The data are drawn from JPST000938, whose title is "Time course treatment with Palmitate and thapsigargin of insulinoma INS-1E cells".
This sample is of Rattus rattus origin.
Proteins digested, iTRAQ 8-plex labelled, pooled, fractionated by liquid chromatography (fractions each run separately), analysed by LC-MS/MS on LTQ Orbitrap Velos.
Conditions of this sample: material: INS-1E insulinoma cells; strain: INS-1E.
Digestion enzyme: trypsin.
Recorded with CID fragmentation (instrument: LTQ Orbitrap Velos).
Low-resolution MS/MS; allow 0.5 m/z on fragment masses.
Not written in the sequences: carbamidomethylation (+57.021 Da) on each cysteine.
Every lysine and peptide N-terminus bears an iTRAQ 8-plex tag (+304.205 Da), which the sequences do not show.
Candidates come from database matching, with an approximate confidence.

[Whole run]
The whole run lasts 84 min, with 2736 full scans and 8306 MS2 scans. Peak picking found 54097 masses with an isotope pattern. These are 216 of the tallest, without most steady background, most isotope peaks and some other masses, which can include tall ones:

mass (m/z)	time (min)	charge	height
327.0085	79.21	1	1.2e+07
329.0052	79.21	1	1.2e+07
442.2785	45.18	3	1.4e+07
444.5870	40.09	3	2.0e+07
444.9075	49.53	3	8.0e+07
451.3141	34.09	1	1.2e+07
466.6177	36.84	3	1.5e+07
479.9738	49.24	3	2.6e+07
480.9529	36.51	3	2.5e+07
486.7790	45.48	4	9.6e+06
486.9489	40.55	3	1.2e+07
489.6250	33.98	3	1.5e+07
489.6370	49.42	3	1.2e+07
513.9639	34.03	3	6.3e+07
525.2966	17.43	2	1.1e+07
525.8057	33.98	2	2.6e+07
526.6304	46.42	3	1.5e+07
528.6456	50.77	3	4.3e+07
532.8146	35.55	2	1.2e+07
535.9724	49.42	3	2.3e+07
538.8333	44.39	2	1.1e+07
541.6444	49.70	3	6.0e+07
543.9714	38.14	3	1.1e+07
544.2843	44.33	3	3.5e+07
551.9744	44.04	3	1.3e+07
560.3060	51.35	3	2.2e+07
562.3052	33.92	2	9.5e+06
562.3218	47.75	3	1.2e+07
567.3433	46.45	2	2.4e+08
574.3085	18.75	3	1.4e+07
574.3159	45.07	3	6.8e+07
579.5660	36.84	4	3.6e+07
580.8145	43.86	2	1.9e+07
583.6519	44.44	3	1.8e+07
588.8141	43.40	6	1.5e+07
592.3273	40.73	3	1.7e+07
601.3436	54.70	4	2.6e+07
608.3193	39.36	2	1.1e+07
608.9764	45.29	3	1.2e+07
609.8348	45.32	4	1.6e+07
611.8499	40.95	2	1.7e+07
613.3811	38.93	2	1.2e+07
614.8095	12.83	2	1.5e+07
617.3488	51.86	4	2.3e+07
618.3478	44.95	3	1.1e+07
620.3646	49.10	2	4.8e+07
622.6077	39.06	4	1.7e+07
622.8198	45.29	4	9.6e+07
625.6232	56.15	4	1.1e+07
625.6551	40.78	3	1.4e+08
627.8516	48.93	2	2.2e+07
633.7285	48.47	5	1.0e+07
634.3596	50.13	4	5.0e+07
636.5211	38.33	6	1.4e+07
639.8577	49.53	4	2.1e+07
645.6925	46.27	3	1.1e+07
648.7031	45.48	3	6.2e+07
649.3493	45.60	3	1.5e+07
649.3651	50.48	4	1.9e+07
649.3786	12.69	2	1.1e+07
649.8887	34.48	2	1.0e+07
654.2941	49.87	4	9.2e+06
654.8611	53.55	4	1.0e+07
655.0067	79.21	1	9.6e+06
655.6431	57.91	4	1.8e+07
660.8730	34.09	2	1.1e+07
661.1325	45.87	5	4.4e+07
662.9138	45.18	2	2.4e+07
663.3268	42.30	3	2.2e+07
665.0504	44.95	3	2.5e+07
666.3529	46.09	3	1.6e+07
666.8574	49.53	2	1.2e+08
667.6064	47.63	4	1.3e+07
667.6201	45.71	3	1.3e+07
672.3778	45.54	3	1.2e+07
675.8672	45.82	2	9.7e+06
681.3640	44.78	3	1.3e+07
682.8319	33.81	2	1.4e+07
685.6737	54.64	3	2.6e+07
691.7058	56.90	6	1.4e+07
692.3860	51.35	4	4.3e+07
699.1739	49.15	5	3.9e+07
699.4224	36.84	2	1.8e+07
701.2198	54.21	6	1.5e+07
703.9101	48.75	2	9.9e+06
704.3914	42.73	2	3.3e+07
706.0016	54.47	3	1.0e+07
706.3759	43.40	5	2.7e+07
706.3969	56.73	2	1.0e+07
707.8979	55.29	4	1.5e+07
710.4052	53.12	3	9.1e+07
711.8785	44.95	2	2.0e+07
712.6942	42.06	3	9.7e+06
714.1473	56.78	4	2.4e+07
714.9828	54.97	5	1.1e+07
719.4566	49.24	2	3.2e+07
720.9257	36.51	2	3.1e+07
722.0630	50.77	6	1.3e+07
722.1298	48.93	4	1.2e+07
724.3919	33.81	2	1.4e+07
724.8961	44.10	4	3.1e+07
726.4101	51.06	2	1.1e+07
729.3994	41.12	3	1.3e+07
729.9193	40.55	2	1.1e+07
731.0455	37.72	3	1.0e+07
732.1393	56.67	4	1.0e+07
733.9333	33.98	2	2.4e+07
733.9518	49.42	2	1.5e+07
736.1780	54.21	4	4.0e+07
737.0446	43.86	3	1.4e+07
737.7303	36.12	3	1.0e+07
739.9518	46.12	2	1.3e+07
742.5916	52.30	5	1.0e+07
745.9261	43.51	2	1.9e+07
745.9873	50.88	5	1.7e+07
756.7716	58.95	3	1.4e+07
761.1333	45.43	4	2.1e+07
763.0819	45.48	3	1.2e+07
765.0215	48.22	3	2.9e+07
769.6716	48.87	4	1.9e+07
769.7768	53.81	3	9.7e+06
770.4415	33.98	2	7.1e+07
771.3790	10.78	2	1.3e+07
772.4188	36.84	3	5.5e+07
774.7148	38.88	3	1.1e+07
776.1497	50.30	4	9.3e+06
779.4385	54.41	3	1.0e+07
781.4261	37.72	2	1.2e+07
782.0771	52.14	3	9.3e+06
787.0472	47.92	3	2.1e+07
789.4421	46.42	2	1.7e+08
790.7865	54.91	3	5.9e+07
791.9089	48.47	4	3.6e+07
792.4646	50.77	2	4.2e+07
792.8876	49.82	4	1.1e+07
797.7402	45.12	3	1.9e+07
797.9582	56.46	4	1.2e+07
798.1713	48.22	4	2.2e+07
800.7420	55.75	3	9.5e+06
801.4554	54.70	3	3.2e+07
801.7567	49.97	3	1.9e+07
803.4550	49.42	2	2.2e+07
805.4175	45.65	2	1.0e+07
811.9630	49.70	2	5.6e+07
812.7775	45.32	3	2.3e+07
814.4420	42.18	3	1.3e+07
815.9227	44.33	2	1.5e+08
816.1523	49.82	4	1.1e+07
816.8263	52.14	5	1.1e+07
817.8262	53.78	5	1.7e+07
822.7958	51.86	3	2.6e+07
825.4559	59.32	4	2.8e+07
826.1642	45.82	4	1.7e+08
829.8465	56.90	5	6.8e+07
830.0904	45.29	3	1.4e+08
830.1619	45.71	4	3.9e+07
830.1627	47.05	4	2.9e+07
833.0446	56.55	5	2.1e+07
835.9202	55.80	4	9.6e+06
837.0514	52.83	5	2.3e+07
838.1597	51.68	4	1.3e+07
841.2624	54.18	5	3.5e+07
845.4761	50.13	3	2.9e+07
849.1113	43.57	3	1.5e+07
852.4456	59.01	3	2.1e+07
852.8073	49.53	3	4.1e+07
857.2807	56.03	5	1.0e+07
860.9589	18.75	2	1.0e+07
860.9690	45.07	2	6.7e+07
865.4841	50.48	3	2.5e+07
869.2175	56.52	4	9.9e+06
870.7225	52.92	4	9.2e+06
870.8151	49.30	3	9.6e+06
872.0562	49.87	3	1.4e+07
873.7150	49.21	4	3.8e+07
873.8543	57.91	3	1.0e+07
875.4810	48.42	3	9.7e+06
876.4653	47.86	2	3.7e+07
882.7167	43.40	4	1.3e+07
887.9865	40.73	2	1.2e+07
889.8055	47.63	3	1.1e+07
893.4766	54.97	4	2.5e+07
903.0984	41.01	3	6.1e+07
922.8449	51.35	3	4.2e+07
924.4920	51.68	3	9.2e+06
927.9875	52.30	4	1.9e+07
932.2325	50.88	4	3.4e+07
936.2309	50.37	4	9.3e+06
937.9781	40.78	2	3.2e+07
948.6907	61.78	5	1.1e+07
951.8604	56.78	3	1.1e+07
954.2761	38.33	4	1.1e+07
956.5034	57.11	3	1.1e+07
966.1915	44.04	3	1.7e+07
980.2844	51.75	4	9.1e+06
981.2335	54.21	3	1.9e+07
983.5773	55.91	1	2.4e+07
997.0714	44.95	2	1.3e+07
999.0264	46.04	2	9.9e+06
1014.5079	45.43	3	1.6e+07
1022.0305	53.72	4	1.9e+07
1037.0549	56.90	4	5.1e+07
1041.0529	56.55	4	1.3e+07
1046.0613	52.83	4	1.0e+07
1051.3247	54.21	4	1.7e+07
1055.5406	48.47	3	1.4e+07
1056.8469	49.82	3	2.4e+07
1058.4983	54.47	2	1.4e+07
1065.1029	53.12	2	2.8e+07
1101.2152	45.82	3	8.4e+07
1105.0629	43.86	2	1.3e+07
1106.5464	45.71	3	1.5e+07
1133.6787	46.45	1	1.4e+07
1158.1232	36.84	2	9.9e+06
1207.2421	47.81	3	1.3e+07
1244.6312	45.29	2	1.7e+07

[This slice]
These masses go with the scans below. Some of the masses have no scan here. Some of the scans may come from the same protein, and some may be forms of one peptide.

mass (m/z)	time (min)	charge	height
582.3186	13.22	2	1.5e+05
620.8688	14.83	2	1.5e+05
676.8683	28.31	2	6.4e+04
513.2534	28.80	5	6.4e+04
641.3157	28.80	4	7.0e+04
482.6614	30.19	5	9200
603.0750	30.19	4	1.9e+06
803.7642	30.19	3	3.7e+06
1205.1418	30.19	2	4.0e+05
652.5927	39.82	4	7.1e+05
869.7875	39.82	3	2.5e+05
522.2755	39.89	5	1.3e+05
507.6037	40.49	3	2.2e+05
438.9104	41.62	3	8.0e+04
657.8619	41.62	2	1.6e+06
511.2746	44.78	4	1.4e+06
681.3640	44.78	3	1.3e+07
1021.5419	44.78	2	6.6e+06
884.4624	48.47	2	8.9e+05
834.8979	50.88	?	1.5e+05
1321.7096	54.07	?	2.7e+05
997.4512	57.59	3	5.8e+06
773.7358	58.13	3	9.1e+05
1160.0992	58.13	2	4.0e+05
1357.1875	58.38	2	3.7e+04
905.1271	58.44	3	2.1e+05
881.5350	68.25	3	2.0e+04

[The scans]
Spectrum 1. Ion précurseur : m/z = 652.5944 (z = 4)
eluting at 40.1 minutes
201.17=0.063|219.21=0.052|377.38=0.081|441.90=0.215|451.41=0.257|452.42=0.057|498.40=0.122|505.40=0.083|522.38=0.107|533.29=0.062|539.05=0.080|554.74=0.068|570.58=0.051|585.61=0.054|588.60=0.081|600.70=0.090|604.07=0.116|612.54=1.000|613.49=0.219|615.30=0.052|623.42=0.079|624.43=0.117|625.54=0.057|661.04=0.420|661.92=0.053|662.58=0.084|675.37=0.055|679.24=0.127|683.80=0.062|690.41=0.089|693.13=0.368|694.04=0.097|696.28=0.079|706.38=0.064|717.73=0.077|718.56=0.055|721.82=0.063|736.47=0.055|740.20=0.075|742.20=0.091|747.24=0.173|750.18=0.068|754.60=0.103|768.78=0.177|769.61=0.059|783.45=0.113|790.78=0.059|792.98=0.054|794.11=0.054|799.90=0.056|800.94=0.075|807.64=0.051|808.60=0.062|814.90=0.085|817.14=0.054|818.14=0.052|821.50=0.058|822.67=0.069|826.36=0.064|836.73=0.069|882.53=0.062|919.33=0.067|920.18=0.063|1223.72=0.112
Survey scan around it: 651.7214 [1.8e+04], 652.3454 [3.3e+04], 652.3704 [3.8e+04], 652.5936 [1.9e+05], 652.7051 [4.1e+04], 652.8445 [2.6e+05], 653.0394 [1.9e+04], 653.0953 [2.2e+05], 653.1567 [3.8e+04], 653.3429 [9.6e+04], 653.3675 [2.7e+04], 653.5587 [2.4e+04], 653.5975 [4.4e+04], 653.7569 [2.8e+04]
Possible peptides: {"RYEEILDAREEEM[Oxidation]TAK": 0.95}
Fragment assignments: 377.38 (b3++), 441.90 (b4++), 451.41 (y1), 452.42 (y1 isotope), 498.40 (b5++), 505.40 (y2-NH3), 522.38 (y2), 612.54 (b7++), 623.42 (y3), 624.43 (b2), 625.54 (b2 isotope), 693.13 (y9++), 736.47 (b3-NH3), 1223.72 (b7)

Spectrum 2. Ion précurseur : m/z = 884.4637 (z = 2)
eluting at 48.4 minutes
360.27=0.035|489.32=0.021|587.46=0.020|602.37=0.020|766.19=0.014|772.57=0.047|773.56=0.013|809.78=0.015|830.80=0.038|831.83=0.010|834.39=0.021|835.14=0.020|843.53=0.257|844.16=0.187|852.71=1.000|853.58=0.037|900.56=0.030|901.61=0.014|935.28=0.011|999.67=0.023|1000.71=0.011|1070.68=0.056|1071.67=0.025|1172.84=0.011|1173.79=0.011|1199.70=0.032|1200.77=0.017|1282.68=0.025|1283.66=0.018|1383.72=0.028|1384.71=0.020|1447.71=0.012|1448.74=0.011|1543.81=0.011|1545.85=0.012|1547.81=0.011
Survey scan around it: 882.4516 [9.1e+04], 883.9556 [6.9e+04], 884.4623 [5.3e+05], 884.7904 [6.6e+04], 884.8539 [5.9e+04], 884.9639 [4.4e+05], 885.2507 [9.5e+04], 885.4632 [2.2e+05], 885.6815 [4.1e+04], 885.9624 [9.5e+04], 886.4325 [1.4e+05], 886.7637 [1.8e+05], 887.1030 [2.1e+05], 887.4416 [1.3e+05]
Possible peptides: {"TM[Dioxidation]EAVQGLLEQGR": 0.40}
Fragment assignments: 360.27 (y3), 489.32 (y4), 602.37 (y5), 772.57 (y7), 773.56 (y7 isotope), 900.56 (y8), 901.61 (y8 isotope), 999.67 (y9), 1000.71 (y9 isotope), 1070.68 (y10), 1071.67 (y10 isotope), 1199.70 (y11), 1200.77 (y11 isotope)

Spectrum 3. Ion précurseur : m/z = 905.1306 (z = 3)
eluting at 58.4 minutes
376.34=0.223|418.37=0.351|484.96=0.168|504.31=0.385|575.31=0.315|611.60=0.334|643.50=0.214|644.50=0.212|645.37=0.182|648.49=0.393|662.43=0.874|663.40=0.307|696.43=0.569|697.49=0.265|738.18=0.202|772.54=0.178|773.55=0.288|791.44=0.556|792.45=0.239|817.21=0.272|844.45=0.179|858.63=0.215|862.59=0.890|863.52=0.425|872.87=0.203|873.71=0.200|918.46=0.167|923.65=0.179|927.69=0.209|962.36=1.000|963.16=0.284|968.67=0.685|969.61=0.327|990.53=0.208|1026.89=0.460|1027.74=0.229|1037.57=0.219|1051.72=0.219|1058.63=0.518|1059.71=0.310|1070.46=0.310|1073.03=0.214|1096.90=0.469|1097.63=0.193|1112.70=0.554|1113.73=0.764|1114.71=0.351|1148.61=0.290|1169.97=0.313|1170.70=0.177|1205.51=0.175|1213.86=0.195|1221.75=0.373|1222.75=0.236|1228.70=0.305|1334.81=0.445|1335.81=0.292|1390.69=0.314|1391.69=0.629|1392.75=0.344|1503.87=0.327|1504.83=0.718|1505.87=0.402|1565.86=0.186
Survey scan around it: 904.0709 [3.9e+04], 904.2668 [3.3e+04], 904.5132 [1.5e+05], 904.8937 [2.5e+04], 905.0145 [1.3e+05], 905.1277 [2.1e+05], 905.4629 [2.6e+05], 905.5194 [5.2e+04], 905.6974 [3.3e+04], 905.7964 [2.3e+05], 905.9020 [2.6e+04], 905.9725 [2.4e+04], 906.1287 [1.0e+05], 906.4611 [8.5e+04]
Possible peptides: {"TELPLSLYLCAGTQAESAQSNR": 0.99}
Fragment assignments: 376.34 (y3), 504.31 (y4), 575.31 (y5), 648.49 (b3), 662.43 (y6), 663.40 (y6 isotope), 791.44 (y7), 792.45 (y7 isotope), 844.45 (y8-H2O), 858.63 (b5), 862.59 (b13++ or y8), 927.69 (b6-H2O), 962.36 (b15++), 990.53 (y9), 1026.89 (b16++), 1058.63 (b7), 1059.71 (b7 isotope), 1070.46 (b17++), 1148.61 (y11), 1169.97 (b19++), 1221.75 (b8), 1222.75 (b8 isotope), 1334.81 (b9), 1335.81 (b9 isotope), 1565.86 (b11)

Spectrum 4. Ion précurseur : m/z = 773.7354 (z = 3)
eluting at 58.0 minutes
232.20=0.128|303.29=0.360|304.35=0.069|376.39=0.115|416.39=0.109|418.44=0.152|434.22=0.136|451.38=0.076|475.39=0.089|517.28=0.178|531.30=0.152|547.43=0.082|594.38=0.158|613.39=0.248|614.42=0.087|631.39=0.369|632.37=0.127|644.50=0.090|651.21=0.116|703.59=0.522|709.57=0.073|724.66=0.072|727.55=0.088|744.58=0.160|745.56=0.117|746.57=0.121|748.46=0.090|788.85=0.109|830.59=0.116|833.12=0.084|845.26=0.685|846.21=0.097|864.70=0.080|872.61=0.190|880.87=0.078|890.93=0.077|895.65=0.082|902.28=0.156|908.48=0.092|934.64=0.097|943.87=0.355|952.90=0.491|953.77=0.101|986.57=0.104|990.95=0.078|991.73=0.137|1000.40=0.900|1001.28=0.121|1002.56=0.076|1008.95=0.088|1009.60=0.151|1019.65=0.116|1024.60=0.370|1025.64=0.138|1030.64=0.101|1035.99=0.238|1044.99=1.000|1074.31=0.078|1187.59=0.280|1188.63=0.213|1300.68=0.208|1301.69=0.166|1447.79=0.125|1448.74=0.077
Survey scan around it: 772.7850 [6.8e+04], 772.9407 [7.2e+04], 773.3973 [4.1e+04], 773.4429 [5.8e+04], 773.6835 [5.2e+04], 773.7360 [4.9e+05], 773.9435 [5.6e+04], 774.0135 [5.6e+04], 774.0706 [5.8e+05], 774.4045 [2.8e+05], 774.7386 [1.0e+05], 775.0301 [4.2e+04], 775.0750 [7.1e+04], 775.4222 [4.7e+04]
Possible peptides: {"EISNFEYLM[Oxidation]QLNTIAGR": 0.99}
Fragment assignments: 232.20 (y2), 303.29 (y3), 416.39 (y4), 434.22 (b1), 517.28 (y5), 547.43 (b2), 613.39 (y6-H2O), 614.42 (y6-H2O isotope), 631.39 (y6), 632.37 (y6 isotope), 651.21 (b8++), 724.66 (b9++), 727.55 (y7-NH3), 744.58 (y7), 748.46 (b4), 788.85 (b10++), 845.26 (b11++), 872.61 (y8), 895.65 (b5), 902.28 (b12++), 934.64 (y16-H2O++), 943.87 (y16++), 952.90 (b13++), 1000.40 (b14-H2O++), 1002.56 (y9-NH3), 1008.95 (b14++), 1019.65 (y9), 1024.60 (b6), 1025.64 (b6 isotope), 1044.99 (b15++), 1187.59 (b7), 1188.63 (b7 isotope), 1300.68 (b8), 1301.69 (b8 isotope), 1447.79 (b9), 1448.74 (b9 isotope)

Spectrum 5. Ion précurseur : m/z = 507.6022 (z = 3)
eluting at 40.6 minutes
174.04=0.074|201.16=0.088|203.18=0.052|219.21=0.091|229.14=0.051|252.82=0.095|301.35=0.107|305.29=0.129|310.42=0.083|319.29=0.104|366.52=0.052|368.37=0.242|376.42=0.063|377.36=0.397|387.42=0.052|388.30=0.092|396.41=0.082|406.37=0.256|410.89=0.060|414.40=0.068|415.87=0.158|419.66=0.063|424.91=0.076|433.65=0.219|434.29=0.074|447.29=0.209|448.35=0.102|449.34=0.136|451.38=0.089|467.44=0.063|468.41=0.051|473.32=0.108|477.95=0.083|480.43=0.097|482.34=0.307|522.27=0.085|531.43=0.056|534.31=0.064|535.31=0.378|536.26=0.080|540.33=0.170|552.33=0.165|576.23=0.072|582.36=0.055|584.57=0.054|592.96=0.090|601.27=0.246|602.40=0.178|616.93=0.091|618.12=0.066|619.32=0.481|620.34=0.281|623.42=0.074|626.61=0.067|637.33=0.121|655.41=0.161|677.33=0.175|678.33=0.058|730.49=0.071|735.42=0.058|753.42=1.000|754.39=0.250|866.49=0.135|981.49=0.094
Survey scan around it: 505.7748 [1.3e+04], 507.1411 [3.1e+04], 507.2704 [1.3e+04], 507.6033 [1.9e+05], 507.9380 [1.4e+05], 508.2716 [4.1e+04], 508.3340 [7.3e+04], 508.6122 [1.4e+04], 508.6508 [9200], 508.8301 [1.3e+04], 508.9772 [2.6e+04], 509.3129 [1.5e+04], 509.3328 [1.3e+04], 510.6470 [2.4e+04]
Possible peptides: unidentified

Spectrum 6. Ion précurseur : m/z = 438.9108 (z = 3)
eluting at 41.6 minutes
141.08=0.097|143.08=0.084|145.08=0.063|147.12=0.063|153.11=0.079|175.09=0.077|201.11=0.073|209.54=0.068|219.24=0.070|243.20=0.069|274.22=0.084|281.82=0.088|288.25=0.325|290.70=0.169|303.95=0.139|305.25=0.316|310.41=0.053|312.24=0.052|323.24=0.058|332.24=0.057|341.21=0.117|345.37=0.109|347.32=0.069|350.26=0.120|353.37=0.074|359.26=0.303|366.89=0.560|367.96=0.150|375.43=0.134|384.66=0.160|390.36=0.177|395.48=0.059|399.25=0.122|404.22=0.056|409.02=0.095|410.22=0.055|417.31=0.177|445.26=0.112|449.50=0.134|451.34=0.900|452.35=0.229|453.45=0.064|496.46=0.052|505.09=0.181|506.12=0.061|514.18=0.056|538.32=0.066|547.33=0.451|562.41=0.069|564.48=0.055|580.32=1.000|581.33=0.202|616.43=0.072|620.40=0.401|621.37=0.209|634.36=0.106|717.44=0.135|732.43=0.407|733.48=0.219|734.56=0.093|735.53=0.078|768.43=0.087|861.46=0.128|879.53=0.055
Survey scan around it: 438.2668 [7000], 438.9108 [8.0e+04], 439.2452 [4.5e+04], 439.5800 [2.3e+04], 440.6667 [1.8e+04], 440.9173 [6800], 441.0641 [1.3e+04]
Possible peptides: {"LESTYEIR": 0.99}
Fragment assignments: 175.09 (y1), 281.82 (y4-H2O++), 288.25 (y2), 290.70 (y4++), 341.21 (y5++), 359.26 (b4-H2O++), 384.66 (y6++), 390.36 (a1), 399.25 (y3-H2O), 417.31 (y3), 449.50 (y7++), 547.33 (b2), 580.32 (y4), 581.33 (y4 isotope), 616.43 (b3-H2O), 634.36 (b3), 717.44 (b4-H2O), 768.43 (y6)

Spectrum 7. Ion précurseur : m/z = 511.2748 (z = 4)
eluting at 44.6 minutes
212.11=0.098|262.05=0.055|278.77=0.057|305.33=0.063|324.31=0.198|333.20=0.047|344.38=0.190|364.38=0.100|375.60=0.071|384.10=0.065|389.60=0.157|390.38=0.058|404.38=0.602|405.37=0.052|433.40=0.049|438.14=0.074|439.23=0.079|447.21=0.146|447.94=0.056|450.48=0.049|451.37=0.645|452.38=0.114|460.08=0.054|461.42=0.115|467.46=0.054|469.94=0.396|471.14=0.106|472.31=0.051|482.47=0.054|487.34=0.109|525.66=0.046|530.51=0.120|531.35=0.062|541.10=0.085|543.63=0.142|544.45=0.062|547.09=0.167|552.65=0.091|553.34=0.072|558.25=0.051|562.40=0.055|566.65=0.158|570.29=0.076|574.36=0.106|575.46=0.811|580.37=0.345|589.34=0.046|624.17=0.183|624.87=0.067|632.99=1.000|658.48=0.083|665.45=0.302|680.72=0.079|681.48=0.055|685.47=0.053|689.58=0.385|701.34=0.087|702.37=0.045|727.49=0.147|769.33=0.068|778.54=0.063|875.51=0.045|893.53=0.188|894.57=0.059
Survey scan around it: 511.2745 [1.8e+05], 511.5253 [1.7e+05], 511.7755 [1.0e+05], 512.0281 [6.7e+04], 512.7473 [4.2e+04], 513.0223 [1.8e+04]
Possible peptides: {"VTCIDPNPNFEK": 0.99}
Fragment assignments: 364.38 (y3++), 404.38 (b1), 405.37 (b1 isotope), 433.40 (y1-H2O), 451.37 (y1), 452.38 (y1 isotope), 469.94 (y5++), 562.40 (y2-H2O), 575.46 (y7++), 580.37 (y2), 632.99 (y8++), 658.48 (b9++), 665.45 (b3), 689.58 (y9++), 727.49 (y3), 778.54 (b4), 875.51 (b5-H2O), 893.53 (b5), 894.57 (b5 isotope)

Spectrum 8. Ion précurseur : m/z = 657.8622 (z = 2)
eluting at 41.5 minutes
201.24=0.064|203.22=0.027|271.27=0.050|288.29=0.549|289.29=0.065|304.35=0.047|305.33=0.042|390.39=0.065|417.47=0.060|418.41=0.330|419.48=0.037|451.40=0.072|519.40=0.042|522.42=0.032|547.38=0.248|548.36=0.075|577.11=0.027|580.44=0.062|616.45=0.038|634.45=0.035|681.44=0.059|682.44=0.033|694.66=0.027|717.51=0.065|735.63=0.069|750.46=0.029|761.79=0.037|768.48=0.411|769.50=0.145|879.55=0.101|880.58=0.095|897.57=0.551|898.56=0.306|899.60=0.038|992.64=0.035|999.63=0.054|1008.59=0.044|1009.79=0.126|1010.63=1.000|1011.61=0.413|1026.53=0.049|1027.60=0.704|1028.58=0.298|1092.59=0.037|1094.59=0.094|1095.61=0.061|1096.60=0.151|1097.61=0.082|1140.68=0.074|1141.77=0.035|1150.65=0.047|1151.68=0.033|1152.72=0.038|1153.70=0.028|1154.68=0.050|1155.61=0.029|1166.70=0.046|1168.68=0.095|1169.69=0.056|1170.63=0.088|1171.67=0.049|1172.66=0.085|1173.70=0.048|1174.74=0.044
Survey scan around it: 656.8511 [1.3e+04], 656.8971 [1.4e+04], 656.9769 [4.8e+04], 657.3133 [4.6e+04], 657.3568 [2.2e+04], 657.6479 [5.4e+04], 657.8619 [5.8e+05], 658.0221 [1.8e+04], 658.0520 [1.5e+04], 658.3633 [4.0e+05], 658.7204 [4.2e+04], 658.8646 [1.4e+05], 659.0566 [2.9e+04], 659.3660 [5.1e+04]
Same neutral mass as scan 6, at another charge and at about the same time. Shared peaks include that scan's b2, b3, y2, y3, y4 and y6.
Possible peptides: {"LESTYEIR": 0.99}
Fragment assignments: 271.27 (y2-NH3), 288.29 (y2), 390.39 (a1), 417.47 (y3), 418.41 (b1), 419.48 (b1 isotope), 519.40 (a2), 547.38 (b2), 548.36 (b2 isotope), 580.44 (y4), 616.45 (b3-H2O), 634.45 (b3), 681.44 (y5), 682.44 (y5 isotope), 717.51 (b4-H2O), 735.63 (b4), 750.46 (y6-H2O), 768.48 (y6), 769.50 (y6 isotope), 879.55 (y7-H2O), 897.57 (y7), 999.63 (a6), 1027.60 (b6), 1028.58 (b6 isotope), 1140.68 (b7), 1141.77 (b7 isotope)

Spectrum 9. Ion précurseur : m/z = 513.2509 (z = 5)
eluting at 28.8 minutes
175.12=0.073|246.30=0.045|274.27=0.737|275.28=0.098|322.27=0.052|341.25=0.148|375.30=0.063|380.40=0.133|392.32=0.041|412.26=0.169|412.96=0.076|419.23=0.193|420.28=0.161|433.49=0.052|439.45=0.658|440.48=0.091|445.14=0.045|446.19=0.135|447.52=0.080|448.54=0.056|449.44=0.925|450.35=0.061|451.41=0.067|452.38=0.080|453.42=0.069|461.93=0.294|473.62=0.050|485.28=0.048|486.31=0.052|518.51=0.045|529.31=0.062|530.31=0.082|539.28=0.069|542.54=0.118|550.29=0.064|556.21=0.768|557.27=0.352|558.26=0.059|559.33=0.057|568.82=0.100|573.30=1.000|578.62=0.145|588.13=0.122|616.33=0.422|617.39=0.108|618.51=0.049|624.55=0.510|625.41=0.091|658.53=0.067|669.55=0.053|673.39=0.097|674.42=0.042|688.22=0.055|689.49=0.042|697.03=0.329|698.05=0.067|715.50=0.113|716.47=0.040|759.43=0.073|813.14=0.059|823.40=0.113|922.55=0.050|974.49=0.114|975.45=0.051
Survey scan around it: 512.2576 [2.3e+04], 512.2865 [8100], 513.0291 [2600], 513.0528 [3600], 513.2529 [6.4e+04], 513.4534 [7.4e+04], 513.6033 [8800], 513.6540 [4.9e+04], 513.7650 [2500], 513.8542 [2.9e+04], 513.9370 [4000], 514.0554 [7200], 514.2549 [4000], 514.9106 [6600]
Possible peptides: {"DHPQDFRDPPDHQNLGDVR": 0.98}
Fragment assignments: 175.12 (y1), 274.27 (y2), 446.19 (y4), 449.44 (b5++), 529.31 (a2), 539.28 (b2-H2O), 542.54 (b11+++), 556.21 (y14+++), 588.13 (b12+++), 624.55 (y11++), 673.39 (y6), 674.42 (y6 isotope), 813.14 (b11++)

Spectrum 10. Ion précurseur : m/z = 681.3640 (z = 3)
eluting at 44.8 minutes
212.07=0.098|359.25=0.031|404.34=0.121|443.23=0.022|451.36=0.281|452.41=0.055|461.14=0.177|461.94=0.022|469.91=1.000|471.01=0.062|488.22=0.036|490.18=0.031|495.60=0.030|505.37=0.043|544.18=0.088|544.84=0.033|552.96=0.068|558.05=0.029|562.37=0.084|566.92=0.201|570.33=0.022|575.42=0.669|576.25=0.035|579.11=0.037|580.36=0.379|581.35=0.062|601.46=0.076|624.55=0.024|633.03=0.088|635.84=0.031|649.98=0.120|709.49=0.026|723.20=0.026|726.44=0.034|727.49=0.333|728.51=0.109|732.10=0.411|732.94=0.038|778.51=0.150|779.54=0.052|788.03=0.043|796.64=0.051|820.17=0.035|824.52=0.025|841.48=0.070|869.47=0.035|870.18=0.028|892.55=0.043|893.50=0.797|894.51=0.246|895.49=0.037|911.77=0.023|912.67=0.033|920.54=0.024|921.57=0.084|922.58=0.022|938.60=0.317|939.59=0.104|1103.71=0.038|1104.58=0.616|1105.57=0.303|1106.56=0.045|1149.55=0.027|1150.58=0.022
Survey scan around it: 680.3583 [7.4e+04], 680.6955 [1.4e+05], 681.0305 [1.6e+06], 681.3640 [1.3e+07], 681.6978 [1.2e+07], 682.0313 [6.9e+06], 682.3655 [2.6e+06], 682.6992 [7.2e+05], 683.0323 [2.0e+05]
Same neutral mass as scan 7, at another charge and at about the same time. Shared peaks include scan 7's b4, b5, y1, y2, y3, y5++, y7++ and y8++.
Possible peptides: {"VTCIDPNPNFEK": 0.99}
Fragment assignments: 404.34 (b1), 451.36 (y1), 452.41 (y1 isotope), 469.91 (y5++), 505.37 (b2), 552.96 (b7++), 562.37 (y2-H2O), 575.42 (y7++), 580.36 (y2), 581.35 (y2 isotope), 601.46 (b8++), 633.03 (y8++), 709.49 (y3-H2O), 727.49 (y3), 728.51 (y3 isotope), 732.10 (b10++), 778.51 (b4), 779.54 (b4 isotope), 820.17 (y11++), 824.52 (y4-NH3), 841.48 (y4), 893.50 (b5), 894.51 (b5 isotope), 920.54 (y5-H2O), 921.57 (y5-NH3), 922.58 (y5-NH3 isotope), 938.60 (y5), 939.59 (y5 isotope), 1104.58 (b7), 1105.57 (b7 isotope)

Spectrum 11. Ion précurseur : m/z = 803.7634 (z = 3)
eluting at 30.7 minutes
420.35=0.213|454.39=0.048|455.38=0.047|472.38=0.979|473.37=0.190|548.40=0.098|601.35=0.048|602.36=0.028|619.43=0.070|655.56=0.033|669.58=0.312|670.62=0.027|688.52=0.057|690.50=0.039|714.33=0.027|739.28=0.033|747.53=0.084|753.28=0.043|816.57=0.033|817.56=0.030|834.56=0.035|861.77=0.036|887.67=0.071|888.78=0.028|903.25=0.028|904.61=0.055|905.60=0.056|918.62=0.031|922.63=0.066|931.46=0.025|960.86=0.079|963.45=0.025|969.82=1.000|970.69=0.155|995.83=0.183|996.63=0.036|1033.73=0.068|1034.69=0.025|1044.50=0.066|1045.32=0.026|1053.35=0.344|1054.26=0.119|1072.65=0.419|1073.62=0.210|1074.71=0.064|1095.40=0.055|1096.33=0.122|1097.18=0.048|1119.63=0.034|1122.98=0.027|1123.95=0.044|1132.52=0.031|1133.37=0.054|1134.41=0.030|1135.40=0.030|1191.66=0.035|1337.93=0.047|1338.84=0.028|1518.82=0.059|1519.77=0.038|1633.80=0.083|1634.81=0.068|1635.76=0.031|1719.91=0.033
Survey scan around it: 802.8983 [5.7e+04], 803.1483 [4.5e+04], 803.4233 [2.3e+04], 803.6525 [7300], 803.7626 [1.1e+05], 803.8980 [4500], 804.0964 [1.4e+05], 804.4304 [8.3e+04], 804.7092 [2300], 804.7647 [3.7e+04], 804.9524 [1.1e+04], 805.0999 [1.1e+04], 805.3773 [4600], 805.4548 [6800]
Possible peptides: {"DGAAQSAKPASETDPLSR": 0.99}
Fragment assignments: 420.35 (b1), 454.39 (y4-H2O), 472.38 (y4), 473.37 (y4 isotope), 548.40 (b3), 601.35 (b4-H2O), 619.43 (b4), 669.58 (b8++), 688.52 (y6), 747.53 (b5), 816.57 (b6-H2O), 834.56 (b6), 861.77 (b12++), 904.61 (y8), 905.60 (b7), 922.63 (y15-H2O++), 969.82 (b14++), 995.83 (y17++), 1072.65 (y10), 1073.62 (y10 isotope), 1337.93 (b8), 1338.84 (b8 isotope)

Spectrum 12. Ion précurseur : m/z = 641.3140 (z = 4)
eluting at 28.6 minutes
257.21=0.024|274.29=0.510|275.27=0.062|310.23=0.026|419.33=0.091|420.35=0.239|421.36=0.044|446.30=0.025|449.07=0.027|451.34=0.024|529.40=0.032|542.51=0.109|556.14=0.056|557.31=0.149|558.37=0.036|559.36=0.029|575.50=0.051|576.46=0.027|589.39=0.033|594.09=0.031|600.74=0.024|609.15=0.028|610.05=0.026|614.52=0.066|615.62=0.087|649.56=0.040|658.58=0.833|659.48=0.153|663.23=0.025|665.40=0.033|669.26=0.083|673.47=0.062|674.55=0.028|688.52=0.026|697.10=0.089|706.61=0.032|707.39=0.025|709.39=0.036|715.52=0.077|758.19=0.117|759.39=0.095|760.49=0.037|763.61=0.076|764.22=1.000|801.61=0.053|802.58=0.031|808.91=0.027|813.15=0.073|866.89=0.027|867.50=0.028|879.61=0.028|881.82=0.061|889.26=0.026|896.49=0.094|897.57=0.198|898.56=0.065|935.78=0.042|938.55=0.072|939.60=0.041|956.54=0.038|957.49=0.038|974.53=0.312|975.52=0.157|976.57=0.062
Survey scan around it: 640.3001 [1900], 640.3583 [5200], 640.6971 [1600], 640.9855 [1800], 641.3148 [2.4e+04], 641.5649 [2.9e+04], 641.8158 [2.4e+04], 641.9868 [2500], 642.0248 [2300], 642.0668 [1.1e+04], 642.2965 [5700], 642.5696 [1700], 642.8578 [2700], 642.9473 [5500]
The same neutral mass as scan 9, in a different charge state and at about the same time. The peaks in common include that scan's y2, y4 and y6.
Possible peptides: {"DHPQDFRDPPDHQNLGDVR": 0.99}
Fragment assignments: 257.21 (y2-NH3), 274.29 (y2), 420.35 (b1), 421.36 (b1 isotope), 446.30 (y4), 529.40 (a2), 542.51 (b11+++ or y5-NH3), 557.31 (b2), 558.37 (b2 isotope), 615.62 (y11-H2O++), 658.58 (b8++), 673.47 (y6), 674.55 (y6 isotope), 801.61 (y7), 802.58 (y7 isotope), 897.57 (b5), 898.56 (b5 isotope), 938.55 (y8), 939.60 (y8 isotope)

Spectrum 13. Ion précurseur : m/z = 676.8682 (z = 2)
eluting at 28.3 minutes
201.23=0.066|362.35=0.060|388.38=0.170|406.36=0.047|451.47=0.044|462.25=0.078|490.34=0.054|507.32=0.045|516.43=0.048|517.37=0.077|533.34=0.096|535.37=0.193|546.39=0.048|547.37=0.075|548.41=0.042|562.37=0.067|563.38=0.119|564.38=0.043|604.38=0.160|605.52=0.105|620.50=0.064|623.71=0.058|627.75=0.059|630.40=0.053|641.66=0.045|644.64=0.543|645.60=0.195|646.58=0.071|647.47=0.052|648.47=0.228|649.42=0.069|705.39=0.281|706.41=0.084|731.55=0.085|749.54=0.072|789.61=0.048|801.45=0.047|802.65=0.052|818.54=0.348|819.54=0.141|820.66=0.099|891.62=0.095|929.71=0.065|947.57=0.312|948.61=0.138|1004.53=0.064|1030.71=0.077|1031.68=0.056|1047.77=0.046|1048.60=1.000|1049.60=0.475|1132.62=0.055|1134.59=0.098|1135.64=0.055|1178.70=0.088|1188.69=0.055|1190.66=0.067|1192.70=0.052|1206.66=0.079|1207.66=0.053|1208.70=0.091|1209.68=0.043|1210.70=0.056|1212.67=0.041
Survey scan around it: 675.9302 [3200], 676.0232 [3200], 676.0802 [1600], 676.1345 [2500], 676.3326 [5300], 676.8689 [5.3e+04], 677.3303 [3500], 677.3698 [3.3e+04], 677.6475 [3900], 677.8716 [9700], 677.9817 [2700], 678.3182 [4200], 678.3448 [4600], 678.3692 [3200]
Possible peptides: {"TELTAATGER": 0.99}
Fragment assignments: 406.36 (b1), 462.25 (y4), 507.32 (a2), 517.37 (b2-H2O), 533.34 (y5), 535.37 (b2), 604.38 (y6), 620.50 (a3), 630.40 (b3-H2O), 648.47 (b3), 649.42 (b3 isotope), 705.39 (y7), 706.41 (y7 isotope), 731.55 (b4-H2O), 749.54 (b4), 801.45 (y8-NH3), 802.65 (b5-H2O), 818.54 (y8), 819.54 (y8 isotope), 891.62 (b6), 947.57 (y9), 948.61 (y9 isotope), 1178.70 (b9)

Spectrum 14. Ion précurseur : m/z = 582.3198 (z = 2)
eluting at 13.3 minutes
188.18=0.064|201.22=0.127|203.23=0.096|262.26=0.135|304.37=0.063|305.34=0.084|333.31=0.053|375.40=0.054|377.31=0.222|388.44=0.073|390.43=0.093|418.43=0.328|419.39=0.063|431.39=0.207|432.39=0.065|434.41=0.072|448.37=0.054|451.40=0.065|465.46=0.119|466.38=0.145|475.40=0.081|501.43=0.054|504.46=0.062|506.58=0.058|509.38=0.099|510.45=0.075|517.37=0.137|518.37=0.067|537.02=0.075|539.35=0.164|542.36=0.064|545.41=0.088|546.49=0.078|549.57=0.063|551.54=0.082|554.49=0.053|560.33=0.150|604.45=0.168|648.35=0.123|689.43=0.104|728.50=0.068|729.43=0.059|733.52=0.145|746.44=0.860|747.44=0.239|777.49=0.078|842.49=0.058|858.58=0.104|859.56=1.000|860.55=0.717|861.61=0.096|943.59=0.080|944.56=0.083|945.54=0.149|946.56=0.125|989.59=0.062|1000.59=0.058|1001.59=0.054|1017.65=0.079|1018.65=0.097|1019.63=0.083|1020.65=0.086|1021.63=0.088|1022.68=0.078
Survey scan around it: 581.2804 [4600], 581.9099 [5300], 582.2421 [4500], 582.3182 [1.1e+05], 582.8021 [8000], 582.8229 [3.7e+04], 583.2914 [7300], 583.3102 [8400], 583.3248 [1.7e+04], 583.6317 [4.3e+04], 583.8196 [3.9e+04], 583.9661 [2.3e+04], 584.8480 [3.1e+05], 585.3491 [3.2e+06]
Possible peptides: {"LGEEQQR": 0.99}
Fragment assignments: 390.43 (a1), 418.43 (b1), 419.39 (b1 isotope), 431.39 (y3), 432.39 (y3 isotope), 475.40 (b2), 542.36 (y4-H2O), 560.33 (y4), 604.45 (b3), 689.43 (y5), 728.50 (y6-H2O), 733.52 (b4), 746.44 (y6), 747.44 (y6 isotope), 861.61 (b5), 989.59 (b6)

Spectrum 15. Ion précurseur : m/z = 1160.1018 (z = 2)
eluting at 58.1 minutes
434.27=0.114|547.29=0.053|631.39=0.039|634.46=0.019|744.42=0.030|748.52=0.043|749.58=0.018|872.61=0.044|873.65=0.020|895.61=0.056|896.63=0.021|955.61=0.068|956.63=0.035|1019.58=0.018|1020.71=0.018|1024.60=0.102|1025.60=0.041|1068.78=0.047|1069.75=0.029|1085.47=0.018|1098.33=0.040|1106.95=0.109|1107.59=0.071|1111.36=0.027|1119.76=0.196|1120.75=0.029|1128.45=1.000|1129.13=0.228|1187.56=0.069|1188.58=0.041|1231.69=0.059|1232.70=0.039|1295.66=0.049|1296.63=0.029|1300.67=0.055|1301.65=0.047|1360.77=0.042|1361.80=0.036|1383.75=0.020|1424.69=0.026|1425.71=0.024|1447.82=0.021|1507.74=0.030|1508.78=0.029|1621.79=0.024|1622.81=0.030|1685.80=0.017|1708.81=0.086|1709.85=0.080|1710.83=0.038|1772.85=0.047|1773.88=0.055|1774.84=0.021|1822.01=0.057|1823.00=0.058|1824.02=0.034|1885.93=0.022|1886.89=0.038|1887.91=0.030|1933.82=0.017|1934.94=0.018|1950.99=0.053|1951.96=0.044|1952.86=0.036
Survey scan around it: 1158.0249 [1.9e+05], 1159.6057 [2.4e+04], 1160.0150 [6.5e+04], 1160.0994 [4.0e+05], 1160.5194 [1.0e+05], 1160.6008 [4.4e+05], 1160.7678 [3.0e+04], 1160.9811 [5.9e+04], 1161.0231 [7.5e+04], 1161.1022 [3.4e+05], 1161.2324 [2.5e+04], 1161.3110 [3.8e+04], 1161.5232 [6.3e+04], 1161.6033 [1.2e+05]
The same neutral mass as scan 4, in a different charge state and at about the same time. Recurring here: scan 4's b6, b7, b8, b9, y6, y7, y8 and y9.
Possible peptides: {"EISNFEYLM[Oxidation]QLNTIAGR": 0.99}
Fragment assignments: 434.27 (b1), 547.29 (b2), 631.39 (y6), 634.46 (b3), 744.42 (y7), 748.52 (b4), 749.58 (b4 isotope), 872.61 (y8), 873.65 (y8 isotope), 895.61 (b5), 896.63 (b5 isotope), 1019.58 (y9), 1024.60 (b6), 1025.60 (b6 isotope), 1187.56 (b7), 1188.58 (b7 isotope), 1295.66 (y11), 1296.63 (y11 isotope), 1300.67 (b8), 1301.65 (b8 isotope), 1424.69 (y12), 1425.71 (y12 isotope), 1447.82 (b9), 1685.80 (y14), 1772.85 (y15), 1773.88 (y15 isotope), 1886.89 (b13-NH3), 1887.91 (b13-NH3 isotope)

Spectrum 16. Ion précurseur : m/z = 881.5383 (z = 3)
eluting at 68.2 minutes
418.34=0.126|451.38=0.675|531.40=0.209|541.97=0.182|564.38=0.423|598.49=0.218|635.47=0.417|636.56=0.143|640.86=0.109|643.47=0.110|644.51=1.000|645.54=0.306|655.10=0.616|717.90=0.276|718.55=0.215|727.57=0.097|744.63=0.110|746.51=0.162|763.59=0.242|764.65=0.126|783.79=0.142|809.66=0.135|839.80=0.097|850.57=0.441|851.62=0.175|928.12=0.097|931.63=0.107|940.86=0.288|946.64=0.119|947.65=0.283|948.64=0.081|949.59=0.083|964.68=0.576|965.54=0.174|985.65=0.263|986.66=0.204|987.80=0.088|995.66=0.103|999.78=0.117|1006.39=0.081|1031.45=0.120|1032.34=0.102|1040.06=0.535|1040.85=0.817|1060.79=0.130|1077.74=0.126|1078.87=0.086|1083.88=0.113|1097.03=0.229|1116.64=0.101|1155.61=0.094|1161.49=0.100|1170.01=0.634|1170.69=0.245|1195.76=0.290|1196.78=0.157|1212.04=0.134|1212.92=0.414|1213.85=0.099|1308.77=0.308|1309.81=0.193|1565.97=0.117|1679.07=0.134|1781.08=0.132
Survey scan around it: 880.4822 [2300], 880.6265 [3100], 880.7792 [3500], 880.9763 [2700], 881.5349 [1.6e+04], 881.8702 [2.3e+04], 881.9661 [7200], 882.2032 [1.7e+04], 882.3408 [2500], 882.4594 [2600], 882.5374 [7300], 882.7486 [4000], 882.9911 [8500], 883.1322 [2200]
Possible peptides: {"LLLPEDPLISGLLNSQALK": 0.99}
Fragment assignments: 418.34 (b1), 451.38 (y1), 531.40 (b2), 541.97 (b7++), 564.38 (y2), 635.47 (y3), 636.56 (y3 isotope), 644.51 (b3), 645.54 (b3 isotope), 655.10 (b9++), 746.51 (y4-NH3), 763.59 (y4), 764.65 (y4 isotope), 783.79 (b12++), 850.57 (y5), 851.62 (y5 isotope), 931.63 (b15-H2O++), 940.86 (b15++), 946.64 (y6-H2O), 947.65 (y6-NH3), 948.64 (y6-NH3 isotope), 964.68 (y6), 965.54 (y6 isotope), 985.65 (b6), 986.66 (b6 isotope), 995.66 (b16-H2O++), 1040.06 (b17++), 1077.74 (y7), 1078.87 (y7 isotope), 1097.03 (b18++), 1195.76 (b8), 1196.78 (b8 isotope), 1308.77 (b9), 1309.81 (b9 isotope), 1565.97 (b12), 1679.07 (b13)

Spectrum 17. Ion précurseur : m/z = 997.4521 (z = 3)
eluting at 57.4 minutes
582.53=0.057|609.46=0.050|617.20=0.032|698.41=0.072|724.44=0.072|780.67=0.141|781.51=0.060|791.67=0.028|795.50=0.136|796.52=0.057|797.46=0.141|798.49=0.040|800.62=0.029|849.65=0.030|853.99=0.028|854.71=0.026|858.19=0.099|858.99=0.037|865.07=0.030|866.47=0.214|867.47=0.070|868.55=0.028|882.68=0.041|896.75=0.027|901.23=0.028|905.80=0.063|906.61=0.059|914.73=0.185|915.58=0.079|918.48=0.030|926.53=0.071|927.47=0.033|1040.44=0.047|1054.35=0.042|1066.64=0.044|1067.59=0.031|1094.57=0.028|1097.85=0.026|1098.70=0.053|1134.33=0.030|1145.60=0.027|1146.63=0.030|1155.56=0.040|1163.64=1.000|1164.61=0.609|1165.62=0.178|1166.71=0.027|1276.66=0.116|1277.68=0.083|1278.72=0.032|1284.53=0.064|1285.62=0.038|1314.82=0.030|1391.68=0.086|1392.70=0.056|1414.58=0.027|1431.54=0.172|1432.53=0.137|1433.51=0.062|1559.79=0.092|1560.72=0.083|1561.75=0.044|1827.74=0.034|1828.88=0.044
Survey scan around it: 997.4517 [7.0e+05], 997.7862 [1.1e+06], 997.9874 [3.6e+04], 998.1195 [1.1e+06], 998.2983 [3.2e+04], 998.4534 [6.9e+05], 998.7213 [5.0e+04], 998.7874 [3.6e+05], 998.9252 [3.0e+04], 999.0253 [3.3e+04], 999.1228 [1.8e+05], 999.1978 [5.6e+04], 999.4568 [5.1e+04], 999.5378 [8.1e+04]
Possible peptides: unidentified

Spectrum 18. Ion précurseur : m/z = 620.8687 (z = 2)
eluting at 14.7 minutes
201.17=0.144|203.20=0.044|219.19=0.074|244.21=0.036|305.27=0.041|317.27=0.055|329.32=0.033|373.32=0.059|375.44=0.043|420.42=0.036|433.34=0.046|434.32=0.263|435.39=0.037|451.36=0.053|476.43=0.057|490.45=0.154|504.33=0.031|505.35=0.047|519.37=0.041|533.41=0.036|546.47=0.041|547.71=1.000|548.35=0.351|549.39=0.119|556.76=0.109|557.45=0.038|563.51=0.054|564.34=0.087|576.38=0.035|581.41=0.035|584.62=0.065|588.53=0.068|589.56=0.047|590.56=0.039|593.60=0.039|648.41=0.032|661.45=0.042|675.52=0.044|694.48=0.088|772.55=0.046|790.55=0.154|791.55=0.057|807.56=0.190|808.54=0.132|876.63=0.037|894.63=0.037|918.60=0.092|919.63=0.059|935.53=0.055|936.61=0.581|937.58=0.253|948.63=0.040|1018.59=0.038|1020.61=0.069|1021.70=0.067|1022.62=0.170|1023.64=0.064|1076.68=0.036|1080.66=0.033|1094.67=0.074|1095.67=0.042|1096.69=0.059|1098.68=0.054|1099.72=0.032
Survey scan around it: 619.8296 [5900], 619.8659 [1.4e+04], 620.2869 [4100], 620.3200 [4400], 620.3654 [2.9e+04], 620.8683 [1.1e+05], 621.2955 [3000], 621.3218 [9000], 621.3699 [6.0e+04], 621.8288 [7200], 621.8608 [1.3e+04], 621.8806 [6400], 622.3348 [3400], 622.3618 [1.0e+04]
Possible peptides: not identified

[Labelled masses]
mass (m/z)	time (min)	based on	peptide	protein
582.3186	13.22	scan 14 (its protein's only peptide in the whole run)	LGEEQQR	Irf2bpl (rests on one peptide)
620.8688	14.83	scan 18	no label	-
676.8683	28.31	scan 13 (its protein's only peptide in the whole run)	TELTAATGER	Dip2b (rests on one peptide)
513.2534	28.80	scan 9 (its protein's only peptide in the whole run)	DHPQDFRDPPDHQNLGDVR	Ralgdsl3 (rests on one peptide)
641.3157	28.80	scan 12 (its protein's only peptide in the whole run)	DHPQDFRDPPDHQNLGDVR	Ralgdsl3 (rests on one peptide)
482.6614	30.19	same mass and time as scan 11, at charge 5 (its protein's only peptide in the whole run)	DGAAQSAKPASETDPLSR	Rnf114 (rests on one peptide)
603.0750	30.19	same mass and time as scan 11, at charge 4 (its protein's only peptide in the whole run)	DGAAQSAKPASETDPLSR	Rnf114 (rests on one peptide)
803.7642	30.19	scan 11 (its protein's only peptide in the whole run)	DGAAQSAKPASETDPLSR	Rnf114 (rests on one peptide)
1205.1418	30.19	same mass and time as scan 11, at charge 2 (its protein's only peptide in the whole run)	DGAAQSAKPASETDPLSR	Rnf114 (rests on one peptide)
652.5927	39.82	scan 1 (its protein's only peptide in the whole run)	RYEEILDAREEEM[Oxidation]TAK	Golga4 (rests on one peptide)
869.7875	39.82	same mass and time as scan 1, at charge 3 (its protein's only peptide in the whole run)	RYEEILDAREEEM[Oxidation]TAK	Golga4 (rests on one peptide)
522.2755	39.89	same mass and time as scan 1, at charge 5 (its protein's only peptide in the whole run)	RYEEILDAREEEM[Oxidation]TAK	Golga4 (rests on one peptide)
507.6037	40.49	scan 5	no label	-
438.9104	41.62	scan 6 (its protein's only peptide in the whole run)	LESTYEIR	Aqr (rests on one peptide)
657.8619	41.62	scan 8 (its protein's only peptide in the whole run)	LESTYEIR	Aqr (rests on one peptide)
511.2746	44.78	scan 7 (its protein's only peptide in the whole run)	VTCIDPNPNFEK	Tmt1a (rests on one peptide)
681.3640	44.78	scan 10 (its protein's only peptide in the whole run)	VTCIDPNPNFEK	Tmt1a (rests on one peptide)
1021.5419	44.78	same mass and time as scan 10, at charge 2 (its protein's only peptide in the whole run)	VTCIDPNPNFEK	Tmt1a (rests on one peptide)
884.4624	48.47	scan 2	TM[Dioxidation]EAVQGLLEQGR (only a guess)	Fasn, if the peptide is right
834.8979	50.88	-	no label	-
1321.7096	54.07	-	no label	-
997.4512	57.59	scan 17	no label	-
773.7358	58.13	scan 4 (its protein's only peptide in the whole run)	EISNFEYLM[Oxidation]QLNTIAGR	Nbeal2 (rests on one peptide)
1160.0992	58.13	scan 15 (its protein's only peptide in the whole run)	EISNFEYLM[Oxidation]QLNTIAGR	Nbeal2 (rests on one peptide)
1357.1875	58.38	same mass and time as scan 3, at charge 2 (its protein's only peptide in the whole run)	TELPLSLYLCAGTQAESAQSNR	Grwd1 (rests on one peptide)
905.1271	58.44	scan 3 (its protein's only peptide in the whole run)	TELPLSLYLCAGTQAESAQSNR	Grwd1 (rests on one peptide)
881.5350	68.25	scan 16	LLLPEDPLISGLLNSQALK	Fasn